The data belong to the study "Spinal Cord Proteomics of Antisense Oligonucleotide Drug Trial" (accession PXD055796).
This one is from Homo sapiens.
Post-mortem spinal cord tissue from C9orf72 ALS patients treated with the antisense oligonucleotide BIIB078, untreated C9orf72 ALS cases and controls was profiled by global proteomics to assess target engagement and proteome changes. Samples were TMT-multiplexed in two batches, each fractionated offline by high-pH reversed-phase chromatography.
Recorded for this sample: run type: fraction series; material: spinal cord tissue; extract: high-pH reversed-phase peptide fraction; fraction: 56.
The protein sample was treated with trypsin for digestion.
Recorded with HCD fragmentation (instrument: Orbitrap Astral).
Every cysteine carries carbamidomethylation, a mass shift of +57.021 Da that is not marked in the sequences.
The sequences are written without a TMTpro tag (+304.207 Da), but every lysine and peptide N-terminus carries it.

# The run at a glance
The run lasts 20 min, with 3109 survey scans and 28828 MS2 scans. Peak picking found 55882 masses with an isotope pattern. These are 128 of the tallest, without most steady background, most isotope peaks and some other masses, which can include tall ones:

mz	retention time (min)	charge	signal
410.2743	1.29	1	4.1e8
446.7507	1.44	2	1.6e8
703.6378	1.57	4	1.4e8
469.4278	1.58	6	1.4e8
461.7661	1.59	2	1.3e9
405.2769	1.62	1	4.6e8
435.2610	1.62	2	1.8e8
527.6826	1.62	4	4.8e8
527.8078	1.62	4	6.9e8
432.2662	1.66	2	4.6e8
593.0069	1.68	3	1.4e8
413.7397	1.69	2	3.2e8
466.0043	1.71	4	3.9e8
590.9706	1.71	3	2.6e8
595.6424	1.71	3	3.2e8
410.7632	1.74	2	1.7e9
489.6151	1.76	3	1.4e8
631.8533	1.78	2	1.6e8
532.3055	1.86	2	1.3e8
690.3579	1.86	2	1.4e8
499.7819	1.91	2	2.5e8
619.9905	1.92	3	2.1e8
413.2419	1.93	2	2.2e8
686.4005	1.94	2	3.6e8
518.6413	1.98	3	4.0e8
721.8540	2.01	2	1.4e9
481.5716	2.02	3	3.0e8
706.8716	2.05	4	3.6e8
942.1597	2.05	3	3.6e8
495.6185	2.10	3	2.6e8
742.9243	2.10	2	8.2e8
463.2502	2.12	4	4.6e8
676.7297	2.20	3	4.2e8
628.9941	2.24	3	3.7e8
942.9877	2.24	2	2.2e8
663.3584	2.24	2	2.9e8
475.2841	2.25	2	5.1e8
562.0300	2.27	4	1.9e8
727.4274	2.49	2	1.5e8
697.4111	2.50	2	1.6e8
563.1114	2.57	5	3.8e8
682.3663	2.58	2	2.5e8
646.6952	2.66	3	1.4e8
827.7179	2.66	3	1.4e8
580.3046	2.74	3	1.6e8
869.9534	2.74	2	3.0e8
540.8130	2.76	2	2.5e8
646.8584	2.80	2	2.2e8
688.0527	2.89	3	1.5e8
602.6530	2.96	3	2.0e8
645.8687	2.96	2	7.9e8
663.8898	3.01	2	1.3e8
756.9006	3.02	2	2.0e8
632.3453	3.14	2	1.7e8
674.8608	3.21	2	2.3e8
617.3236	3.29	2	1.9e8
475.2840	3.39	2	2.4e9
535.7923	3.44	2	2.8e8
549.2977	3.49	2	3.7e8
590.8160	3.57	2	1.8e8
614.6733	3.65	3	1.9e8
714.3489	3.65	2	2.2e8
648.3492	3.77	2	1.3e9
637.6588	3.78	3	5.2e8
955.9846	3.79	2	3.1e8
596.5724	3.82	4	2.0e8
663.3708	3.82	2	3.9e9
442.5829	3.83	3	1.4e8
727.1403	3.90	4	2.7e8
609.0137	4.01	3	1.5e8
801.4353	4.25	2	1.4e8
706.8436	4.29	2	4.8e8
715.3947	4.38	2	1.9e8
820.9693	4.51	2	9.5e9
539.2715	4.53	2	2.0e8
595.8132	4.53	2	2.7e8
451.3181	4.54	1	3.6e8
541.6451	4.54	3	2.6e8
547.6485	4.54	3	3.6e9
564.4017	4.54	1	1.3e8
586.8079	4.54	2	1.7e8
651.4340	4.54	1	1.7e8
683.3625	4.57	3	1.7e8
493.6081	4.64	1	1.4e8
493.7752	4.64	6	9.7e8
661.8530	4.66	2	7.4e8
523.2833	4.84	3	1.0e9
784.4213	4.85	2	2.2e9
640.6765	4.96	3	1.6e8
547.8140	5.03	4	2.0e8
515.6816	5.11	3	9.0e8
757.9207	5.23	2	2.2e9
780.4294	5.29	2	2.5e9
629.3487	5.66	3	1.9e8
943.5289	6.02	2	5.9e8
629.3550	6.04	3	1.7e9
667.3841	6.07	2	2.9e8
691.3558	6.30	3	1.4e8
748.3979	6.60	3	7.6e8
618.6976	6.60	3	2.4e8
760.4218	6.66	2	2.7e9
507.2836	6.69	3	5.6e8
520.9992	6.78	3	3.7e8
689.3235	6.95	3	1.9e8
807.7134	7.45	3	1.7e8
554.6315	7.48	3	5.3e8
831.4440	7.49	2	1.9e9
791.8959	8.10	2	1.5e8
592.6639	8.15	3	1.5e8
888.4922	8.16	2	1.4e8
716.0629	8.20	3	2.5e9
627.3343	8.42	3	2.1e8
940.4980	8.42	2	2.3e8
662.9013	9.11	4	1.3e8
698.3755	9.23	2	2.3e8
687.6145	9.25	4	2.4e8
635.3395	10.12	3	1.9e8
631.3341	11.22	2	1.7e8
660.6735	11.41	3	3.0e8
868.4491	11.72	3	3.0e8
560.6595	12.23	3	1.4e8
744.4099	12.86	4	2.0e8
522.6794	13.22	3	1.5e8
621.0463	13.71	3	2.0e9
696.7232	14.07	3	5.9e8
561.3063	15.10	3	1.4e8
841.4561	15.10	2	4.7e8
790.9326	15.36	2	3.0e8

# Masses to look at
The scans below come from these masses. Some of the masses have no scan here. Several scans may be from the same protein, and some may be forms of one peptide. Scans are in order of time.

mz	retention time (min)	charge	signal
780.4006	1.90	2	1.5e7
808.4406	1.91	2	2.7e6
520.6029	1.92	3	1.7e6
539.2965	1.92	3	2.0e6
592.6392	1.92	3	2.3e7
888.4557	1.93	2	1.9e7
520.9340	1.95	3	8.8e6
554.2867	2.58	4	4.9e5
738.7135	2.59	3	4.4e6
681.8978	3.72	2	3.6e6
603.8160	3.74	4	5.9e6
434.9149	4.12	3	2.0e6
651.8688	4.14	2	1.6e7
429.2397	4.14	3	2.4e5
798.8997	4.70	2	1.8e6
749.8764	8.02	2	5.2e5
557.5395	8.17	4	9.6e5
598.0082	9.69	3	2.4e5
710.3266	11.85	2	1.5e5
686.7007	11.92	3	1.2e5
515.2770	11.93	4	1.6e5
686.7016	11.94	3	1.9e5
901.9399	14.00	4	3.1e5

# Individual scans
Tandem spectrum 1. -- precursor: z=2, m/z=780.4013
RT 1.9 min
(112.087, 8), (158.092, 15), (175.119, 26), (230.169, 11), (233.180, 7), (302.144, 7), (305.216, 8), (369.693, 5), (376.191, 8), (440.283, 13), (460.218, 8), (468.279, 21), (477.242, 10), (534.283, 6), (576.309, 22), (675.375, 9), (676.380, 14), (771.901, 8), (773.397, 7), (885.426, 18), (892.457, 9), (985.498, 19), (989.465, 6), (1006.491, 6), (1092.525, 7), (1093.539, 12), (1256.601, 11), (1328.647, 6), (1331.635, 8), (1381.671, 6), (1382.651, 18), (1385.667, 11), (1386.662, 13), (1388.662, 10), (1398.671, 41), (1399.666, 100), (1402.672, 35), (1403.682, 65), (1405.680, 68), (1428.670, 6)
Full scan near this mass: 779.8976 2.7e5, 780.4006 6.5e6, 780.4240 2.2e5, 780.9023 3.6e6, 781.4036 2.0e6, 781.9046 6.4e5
Interpretation: YSNSEVVTGSGR 0.99
From: Cytoplasmic FMR1-interacting protein 1 (CYFIP1, Q7L576)
Marked peaks: 112.087 -> imm(R-NH3); 158.092 -> y1-NH3; 175.119 -> y1; 302.144 -> y3-NH3; 305.216 -> whole tag; 376.191 -> y4; 440.283 -> a1; 460.218 -> y5-NH3; 468.279 -> b1; 477.242 -> y5; 576.309 -> y6; 675.375 -> y7; 771.901 -> p-NH3^2; 885.426 -> b5; 1092.525 -> y11; 1328.647 -> b10; 1385.667 -> b11; 1386.662 -> b11+i

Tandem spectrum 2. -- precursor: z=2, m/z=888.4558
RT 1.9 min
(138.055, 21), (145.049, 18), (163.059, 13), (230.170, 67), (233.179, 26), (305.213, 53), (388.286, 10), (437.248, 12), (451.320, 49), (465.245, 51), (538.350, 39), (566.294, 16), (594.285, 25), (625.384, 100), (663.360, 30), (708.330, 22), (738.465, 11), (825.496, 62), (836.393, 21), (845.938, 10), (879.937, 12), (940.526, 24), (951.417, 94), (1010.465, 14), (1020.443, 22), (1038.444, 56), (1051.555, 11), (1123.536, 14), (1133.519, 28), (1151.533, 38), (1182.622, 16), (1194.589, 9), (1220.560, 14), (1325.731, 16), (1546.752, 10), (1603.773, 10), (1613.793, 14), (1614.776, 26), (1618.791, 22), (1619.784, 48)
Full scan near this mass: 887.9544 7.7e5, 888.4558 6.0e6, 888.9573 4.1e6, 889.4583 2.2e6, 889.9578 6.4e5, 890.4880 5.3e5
Interpretation: CENQDSISSK 0.99
From: Albumin (ALB, P02768)
Marked peaks: 305.213 -> whole tag; 437.248 -> a1; 451.320 -> y1; 465.245 -> b1; 538.350 -> y2; 566.294 -> a2; 594.285 -> b2; 625.384 -> y3; 708.330 -> b3; 738.465 -> y4; 825.496 -> y5; 836.393 -> b4; 879.937 -> p-NH3^2; 940.526 -> y6; 951.417 -> b5; 1020.443 -> b6-H2O; 1038.444 -> b6; 1051.555 -> y7-NH3; 1123.536 -> a7; 1133.519 -> b7-H2O; 1151.533 -> b7; 1182.622 -> y8; 1220.560 -> b8-H2O

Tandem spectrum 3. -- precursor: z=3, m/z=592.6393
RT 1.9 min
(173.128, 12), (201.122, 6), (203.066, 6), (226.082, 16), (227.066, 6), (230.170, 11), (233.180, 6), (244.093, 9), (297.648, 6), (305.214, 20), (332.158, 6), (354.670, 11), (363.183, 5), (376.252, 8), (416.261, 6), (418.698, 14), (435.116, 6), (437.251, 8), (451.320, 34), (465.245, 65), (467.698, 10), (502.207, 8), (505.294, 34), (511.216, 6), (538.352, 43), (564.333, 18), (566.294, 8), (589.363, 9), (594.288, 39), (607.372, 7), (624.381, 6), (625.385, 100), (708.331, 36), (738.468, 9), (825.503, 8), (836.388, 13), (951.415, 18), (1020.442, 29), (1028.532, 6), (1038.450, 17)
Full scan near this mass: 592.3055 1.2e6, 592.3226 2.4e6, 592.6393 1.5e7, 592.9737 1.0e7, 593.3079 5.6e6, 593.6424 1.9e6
The same neutral mass as scan 2, at another charge and at about the same time. The peaks in common include that scan's b4, b5, b6, y1, y2, y3, y4 and y5.
Interpretation: CENQDSISSK 0.99
From: Albumin (ALB, P02768)
Marked peaks: 173.128 -> int SI-CO; 201.122 -> int SI; 203.066 -> int DS; 226.082 -> int EN-H2O; 244.093 -> int EN; 305.214 -> whole tag; 437.251 -> a1; 451.320 -> y1; 465.245 -> b1; 538.352 -> y2; 566.294 -> a2; 594.288 -> b2; 607.372 -> y3-H2O; 625.385 -> y3; 708.331 -> b3; 738.468 -> y4; 825.503 -> y5; 836.388 -> b4; 951.415 -> b5; 1020.442 -> b6-H2O; 1038.450 -> b6

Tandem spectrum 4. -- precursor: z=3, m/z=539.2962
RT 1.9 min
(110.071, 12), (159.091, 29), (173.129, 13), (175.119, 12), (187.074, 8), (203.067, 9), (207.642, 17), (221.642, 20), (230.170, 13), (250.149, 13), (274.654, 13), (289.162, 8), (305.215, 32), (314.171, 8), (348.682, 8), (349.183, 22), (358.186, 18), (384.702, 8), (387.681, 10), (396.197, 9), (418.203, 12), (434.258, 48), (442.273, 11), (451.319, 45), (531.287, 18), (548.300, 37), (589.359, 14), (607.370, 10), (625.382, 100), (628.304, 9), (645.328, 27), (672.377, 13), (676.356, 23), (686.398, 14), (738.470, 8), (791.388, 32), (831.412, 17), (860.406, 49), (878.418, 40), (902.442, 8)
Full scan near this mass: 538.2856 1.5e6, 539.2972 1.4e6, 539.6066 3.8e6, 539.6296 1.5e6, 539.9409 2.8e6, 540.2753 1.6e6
Compared with scan 3, the neutral mass is about 160.03 Da lighter. The two peak together, so the shorter may have broken off the longer in the ion source. Shared peaks include that scan's y1, y3 and y4. Moved by the same mass: that scan's b2 to 434.258 (b1 here), b3 to 548.300 (b2 here), b4 to 676.356 (b3 here), b5 to 791.388 (b4 here), b6 to 878.418 (b5 here).
Interpretation: ENQDSISSK 0.99
From: Albumin (ALB, P02768)
Marked peaks: 203.067 -> int DS; 305.215 -> whole tag; 434.258 -> b1; 451.319 -> y1; 548.300 -> b2; 607.370 -> y3-H2O; 625.382 -> y3; 676.356 -> b3; 738.470 -> y4; 791.388 -> b4; 860.406 -> b5-H2O; 878.418 -> b5

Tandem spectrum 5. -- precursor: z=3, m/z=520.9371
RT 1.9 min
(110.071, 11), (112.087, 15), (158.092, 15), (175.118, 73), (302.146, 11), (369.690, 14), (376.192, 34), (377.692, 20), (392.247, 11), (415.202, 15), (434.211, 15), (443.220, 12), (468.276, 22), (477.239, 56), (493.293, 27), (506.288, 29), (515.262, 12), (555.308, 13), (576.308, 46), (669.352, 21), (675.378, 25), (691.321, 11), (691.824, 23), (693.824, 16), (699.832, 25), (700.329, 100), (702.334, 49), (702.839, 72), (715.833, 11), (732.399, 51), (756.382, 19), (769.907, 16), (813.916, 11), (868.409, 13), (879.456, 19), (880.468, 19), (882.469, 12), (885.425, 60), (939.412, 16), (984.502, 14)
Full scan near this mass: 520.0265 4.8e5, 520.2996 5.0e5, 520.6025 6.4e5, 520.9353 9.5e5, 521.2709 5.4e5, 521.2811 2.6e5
Interpretation: YSNSEVVTGSGR selected as M+1 0.99
From: Cytoplasmic FMR1-interacting protein 1 (CYFIP1, Q7L576)
Marked peaks: 112.087 -> imm(R-NH3); 158.092 -> y1-NH3; 175.118 -> y1; 302.146 -> y3-NH3; 376.192 -> y4; 468.276 -> b1; 477.239 -> y5; 555.308 -> b2; 576.308 -> y6; 669.352 -> b3; 675.378 -> y7; 756.382 -> b4; 885.425 -> b5; 984.502 -> b6

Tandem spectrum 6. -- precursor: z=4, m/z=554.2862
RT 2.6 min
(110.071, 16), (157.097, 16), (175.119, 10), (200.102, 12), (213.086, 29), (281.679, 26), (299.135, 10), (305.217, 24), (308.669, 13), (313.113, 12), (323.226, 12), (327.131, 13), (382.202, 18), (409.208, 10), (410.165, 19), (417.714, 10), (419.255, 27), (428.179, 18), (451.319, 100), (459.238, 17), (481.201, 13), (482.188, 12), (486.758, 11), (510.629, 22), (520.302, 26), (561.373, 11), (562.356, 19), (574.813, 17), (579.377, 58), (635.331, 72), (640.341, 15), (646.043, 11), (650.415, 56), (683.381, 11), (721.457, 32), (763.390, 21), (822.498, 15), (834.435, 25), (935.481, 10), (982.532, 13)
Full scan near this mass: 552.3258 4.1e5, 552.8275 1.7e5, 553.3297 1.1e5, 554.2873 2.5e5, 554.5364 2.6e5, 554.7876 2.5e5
Interpretation: NTDQATMPDNTAAQK 0.99
From: Myosin-14 (MYH14, Q7Z406)
Marked peaks: 200.102 -> int QA; 213.086 -> int PD; 281.679 -> y2-NH3^2; 327.131 -> int PDN; 419.255 -> b1; 428.179 -> int PDNT; 451.319 -> y1; 520.302 -> b2; 562.356 -> y2-NH3; 574.813 -> y8^2; 579.377 -> y2; 635.331 -> b3; 640.341 -> y9^2; 650.415 -> y3; 721.457 -> y4; 763.390 -> b4; 822.498 -> y5; 834.435 -> b5; 935.481 -> b6

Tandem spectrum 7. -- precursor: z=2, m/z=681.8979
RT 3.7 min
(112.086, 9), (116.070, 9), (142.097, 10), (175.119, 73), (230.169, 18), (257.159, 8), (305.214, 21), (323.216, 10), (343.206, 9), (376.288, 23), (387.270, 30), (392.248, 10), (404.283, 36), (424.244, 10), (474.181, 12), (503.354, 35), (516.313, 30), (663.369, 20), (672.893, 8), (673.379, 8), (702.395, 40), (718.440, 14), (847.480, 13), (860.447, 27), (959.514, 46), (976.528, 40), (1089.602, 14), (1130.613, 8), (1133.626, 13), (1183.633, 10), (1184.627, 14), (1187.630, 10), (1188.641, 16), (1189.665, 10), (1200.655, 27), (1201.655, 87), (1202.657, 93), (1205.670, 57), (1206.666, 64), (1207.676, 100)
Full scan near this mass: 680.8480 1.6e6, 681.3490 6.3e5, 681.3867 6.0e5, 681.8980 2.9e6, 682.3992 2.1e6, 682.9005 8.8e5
Interpretation: VVSQEEIVR 0.99
From: ATP-dependent translocase ABCB1 (ABCB1, P08183)
Marked peaks: 112.086 -> imm(R-NH3); 175.119 -> y1; 257.159 -> y2-NH3; 305.214 -> whole tag; 376.288 -> a1; 387.270 -> y3; 404.283 -> b1; 474.181 -> int SQEE; 503.354 -> b2; 516.313 -> y4; 672.893 -> p-H2O^2; 673.379 -> p-NH3^2; 718.440 -> b4; 847.480 -> b5; 860.447 -> y7; 959.514 -> y8; 976.528 -> b6; 1089.602 -> b7

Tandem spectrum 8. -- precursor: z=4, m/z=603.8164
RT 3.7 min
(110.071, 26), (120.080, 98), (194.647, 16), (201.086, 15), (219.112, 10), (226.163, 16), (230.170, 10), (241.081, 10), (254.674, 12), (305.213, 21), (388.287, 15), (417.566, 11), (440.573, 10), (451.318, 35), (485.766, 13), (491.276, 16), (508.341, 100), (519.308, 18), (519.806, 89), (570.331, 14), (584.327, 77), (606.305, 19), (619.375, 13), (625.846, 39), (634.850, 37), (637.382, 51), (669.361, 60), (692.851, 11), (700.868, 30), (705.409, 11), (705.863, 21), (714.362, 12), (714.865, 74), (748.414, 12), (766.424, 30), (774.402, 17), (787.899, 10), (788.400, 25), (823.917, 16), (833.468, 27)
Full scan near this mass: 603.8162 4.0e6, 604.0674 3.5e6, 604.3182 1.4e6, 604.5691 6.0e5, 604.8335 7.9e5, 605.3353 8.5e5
Interpretation: ADDKETCFAEEGK 0.99
From: Albumin (ALB, P02768)
Marked peaks: 120.080 -> imm(F); 201.086 -> int AE; 219.112 -> int FA; 226.163 -> y1^2; 254.674 -> y2^2; 305.213 -> whole tag; 451.318 -> y1; 491.276 -> b2; 508.341 -> y2; 519.806 -> b4^2; 584.327 -> b5^2; 606.305 -> b3; 619.375 -> y3-H2O; 625.846 -> b6-H2O^2; 634.850 -> b6^2; 637.382 -> y3; 705.863 -> b7-H2O^2; 714.865 -> b7^2; 748.414 -> y4-H2O; 766.424 -> y4; 788.400 -> b8^2; 823.917 -> b9^2

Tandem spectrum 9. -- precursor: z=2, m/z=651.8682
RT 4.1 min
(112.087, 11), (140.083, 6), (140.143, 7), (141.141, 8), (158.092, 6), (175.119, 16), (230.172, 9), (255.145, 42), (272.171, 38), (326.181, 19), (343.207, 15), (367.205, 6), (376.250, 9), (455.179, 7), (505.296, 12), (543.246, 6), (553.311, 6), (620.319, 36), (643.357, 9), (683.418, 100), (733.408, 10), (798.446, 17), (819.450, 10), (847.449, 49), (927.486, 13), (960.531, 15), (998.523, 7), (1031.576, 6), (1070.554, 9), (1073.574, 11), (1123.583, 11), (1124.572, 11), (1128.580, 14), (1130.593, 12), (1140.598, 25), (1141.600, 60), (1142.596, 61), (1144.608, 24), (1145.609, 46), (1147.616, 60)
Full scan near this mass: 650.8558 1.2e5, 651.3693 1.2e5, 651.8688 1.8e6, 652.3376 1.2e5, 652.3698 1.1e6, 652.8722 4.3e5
Interpretation: AEDLNIAPR 0.99
From: 2-aminoethanethiol dioxygenase (ADO, Q96SZ5)
Marked peaks: 112.087 -> imm(R-NH3); 158.092 -> y1-NH3; 175.119 -> y1; 255.145 -> y2-NH3; 272.171 -> y2; 326.181 -> y3-NH3; 343.207 -> y3; 376.250 -> b1; 505.296 -> b2; 553.311 -> y5-NH3; 620.319 -> b3; 643.357 -> p-NH3^2; 683.418 -> y6; 733.408 -> b4; 798.446 -> y7; 819.450 -> a5; 847.449 -> b5; 927.486 -> y8; 960.531 -> b6; 1031.576 -> b7

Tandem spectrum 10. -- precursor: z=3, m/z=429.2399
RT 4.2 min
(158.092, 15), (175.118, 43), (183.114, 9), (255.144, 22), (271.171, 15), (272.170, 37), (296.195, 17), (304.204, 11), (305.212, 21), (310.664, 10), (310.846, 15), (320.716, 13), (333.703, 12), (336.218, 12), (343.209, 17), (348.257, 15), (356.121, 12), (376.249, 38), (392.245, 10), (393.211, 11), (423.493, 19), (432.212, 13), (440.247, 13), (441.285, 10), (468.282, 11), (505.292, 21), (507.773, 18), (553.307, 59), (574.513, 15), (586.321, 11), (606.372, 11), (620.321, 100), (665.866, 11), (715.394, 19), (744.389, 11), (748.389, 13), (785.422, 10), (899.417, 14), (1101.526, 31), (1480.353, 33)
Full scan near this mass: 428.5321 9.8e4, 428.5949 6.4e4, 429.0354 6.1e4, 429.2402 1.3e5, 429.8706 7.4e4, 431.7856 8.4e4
Against scan 9, the neutral mass is about 17.02 Da lighter. The peaks in common include scan 9's b1, b2, b3, y1, y2 and y3.
Interpretation: AEDLN(-nh3)IAPR 0.75
From: 2-aminoethanethiol dioxygenase (ADO, Q96SZ5), if the peptide is right
Marked peaks: 158.092 -> y1-NH3; 175.118 -> y1; 255.144 -> y2-NH3; 272.170 -> y2; 305.212 -> whole tag; 333.703 -> y6^2; 343.209 -> y3; 348.257 -> a1; 376.249 -> b1; 505.292 -> b2; 553.307 -> y5; 620.321 -> b3; 715.394 -> b4-H2O

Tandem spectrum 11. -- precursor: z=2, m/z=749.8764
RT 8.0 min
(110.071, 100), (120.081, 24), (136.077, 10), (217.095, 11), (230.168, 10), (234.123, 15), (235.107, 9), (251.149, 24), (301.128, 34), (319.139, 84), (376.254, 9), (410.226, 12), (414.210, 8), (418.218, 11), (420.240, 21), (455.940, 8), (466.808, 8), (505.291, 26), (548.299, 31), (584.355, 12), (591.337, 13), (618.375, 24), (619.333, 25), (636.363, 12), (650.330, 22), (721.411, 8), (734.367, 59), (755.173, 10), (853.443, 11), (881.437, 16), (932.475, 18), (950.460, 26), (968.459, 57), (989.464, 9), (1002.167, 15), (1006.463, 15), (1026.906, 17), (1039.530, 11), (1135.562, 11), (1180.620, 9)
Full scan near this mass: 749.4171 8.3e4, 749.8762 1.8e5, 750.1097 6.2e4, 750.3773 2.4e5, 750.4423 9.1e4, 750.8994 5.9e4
Interpretation: DQADFSVLHY 0.99
From: Myosin-14 (MYH14, Q7Z406)
Marked peaks: 110.071 -> imm(H); 120.081 -> imm(F); 136.077 -> imm(Y); 217.095 -> int FS-H2O; 235.107 -> int FS; 251.149 -> int LH; 301.128 -> y2-H2O; 319.139 -> y2; 414.210 -> y3-H2O; 420.240 -> b1; 548.299 -> b2; 591.337 -> a3; 619.333 -> b3; 650.330 -> b9-H2O^2; 734.367 -> b4; 881.437 -> b5; 950.460 -> b6-H2O; 968.459 -> b6; 1180.620 -> b8

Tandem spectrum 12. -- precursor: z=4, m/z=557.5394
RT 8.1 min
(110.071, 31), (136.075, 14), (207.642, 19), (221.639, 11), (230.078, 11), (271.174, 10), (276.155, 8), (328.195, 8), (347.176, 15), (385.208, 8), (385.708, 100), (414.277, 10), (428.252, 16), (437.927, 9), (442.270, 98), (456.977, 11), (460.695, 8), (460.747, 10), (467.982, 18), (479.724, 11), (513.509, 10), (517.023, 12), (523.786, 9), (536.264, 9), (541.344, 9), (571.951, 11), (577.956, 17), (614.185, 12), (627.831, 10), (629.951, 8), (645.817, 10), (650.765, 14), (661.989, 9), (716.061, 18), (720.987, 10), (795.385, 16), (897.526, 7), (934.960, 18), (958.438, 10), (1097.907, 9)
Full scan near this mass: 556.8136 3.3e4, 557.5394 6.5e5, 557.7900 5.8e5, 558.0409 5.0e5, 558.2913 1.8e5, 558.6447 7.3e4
Interpretation: HVNDLYEDLRDGHNLI 0.99
From: Dystonin (DST, Q03001)
Marked peaks: 110.071 -> imm(H); 136.075 -> imm(Y); 221.639 -> b1^2; 230.078 -> int ND; 271.174 -> b2^2; 328.195 -> b3^2; 385.708 -> b4^2; 414.277 -> a1; 442.270 -> b1; 460.747 -> y8-NH3^2; 523.786 -> b6^2; 541.344 -> b2; 577.956 -> b12^3; 645.817 -> b8^2; 934.960 -> b13^2

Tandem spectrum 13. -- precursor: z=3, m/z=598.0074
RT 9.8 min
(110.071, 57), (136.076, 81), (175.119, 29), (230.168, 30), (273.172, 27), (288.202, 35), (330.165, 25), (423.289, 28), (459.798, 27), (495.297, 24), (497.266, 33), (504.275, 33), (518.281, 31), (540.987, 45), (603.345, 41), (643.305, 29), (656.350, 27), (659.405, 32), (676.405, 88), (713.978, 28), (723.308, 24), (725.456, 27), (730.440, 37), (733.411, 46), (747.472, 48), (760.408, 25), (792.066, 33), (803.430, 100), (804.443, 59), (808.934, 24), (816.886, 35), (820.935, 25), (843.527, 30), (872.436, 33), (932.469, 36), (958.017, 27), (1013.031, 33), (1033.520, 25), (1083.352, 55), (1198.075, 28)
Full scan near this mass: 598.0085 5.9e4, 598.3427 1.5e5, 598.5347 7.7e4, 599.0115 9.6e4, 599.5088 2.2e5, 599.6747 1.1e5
Interpretation: no confident match

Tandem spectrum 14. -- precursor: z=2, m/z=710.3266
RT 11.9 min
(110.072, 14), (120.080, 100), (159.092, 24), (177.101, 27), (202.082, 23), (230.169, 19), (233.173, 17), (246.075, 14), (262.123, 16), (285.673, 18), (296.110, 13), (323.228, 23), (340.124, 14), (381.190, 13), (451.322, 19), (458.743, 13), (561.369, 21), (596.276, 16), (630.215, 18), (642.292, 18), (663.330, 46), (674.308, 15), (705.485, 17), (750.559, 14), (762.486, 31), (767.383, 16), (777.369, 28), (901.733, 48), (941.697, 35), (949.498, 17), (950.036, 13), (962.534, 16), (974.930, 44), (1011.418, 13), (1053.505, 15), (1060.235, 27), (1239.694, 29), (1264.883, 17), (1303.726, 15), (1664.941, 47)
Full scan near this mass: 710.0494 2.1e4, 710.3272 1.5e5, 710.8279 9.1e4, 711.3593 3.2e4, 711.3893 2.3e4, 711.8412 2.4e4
Interpretation: no peptide assigned

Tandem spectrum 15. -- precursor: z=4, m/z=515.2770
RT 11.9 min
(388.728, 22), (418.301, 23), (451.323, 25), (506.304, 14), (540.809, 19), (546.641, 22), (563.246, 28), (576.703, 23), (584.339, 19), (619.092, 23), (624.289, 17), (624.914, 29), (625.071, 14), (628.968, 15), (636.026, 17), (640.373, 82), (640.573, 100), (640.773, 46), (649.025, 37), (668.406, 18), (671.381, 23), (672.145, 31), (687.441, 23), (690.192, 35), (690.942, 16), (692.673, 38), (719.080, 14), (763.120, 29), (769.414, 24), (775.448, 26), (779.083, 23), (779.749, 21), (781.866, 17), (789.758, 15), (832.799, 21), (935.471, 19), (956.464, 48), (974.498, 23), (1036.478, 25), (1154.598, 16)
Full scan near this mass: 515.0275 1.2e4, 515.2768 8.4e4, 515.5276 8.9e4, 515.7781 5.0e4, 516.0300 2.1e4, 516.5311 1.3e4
Interpretation: LEDLVQESMEEK 0.90
From: Dystonin (DST, Q03001)
Marked peaks: 418.301 -> b1; 451.323 -> y1; 775.448 -> b4

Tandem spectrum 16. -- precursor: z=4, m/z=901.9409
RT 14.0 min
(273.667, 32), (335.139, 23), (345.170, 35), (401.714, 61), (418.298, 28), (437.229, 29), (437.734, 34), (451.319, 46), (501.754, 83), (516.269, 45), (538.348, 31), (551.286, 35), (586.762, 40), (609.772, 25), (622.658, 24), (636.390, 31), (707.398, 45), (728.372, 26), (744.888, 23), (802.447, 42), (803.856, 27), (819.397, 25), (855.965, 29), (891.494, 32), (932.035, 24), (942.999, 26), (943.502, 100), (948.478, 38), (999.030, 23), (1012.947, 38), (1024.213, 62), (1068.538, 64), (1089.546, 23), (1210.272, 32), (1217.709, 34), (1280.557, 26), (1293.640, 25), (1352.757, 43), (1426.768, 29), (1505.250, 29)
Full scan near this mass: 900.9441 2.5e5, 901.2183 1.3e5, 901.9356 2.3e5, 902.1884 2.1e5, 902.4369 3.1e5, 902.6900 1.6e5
Interpretation: SHCIAEVENDEMPADLPSLAADFVESK with a sodium ion in place of a proton (+21.982 Da); the site is not settled 0.40
From: Albumin (ALB, P02768), if the peptide is right
Marked peaks: 345.170 -> b3^2; 401.714 -> b4^2; 437.229 -> b5^2; 451.319 -> y1; 501.754 -> b6^2; 538.348 -> y2; 551.286 -> b7^2; 1012.947 -> b15^2; 1293.640 -> y21-NH3^2; 1352.757 -> y10-H2O

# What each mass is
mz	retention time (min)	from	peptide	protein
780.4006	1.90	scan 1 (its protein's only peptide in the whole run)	YSNSEVVTGSGR	CYFIP1 (rests on one peptide)
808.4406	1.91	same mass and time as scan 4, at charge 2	ENQDSISSK	ALB
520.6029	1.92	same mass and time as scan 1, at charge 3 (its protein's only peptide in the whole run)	YSNSEVVTGSGR	CYFIP1 (rests on one peptide)
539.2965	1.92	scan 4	ENQDSISSK	ALB
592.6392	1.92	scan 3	CENQDSISSK	ALB
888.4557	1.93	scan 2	CENQDSISSK	ALB
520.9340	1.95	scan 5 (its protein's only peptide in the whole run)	YSNSEVVTGSGR selected as M+1	CYFIP1 (rests on one peptide)
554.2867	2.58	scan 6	NTDQATMPDNTAAQK	MYH14
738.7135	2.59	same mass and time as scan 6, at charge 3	NTDQATMPDNTAAQK	MYH14
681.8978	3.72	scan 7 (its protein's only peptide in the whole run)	VVSQEEIVR	ABCB1 (rests on one peptide)
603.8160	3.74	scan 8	ADDKETCFAEEGK	ALB
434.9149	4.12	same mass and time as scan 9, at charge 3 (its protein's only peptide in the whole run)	AEDLNIAPR	ADO (rests on one peptide)
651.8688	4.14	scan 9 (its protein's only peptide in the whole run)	AEDLNIAPR	ADO (rests on one peptide)
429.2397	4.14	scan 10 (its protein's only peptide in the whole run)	AEDLN(-nh3)IAPR (uncertain)	ADO, if the peptide is right (rests on one peptide)
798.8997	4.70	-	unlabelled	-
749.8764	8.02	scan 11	DQADFSVLHY	MYH14
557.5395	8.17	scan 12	HVNDLYEDLRDGHNLI	DST
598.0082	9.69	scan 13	unlabelled	-
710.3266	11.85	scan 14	unlabelled	-
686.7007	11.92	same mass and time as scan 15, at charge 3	LEDLVQESMEEK	DST
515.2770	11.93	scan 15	LEDLVQESMEEK	DST
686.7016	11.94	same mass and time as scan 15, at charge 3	LEDLVQESMEEK	DST
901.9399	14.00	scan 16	SHCIAEVENDEMPADLPSLAADFVESK plus a sodium ion in place of a proton (+21.982 Da), site not determined (only a guess)	ALB, if the peptide is right

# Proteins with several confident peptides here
- Scans 2, 3, 4 and 8: 3 peptides of Albumin (ALB, P02768). These scans cover residues 289-298 and 585-597 of its 609 residues. Scan 16 may belong here too.
- Scans 6 and 11: 2 peptides of Myosin-14 (MYH14, Q7Z406). These scans cover residues 385-399 and 590-599 of its 1995 residues.
- Scans 12 and 15: 2 peptides of Dystonin (DST, Q03001). These scans cover residues 55-70 and 843-854 of its 7570 residues.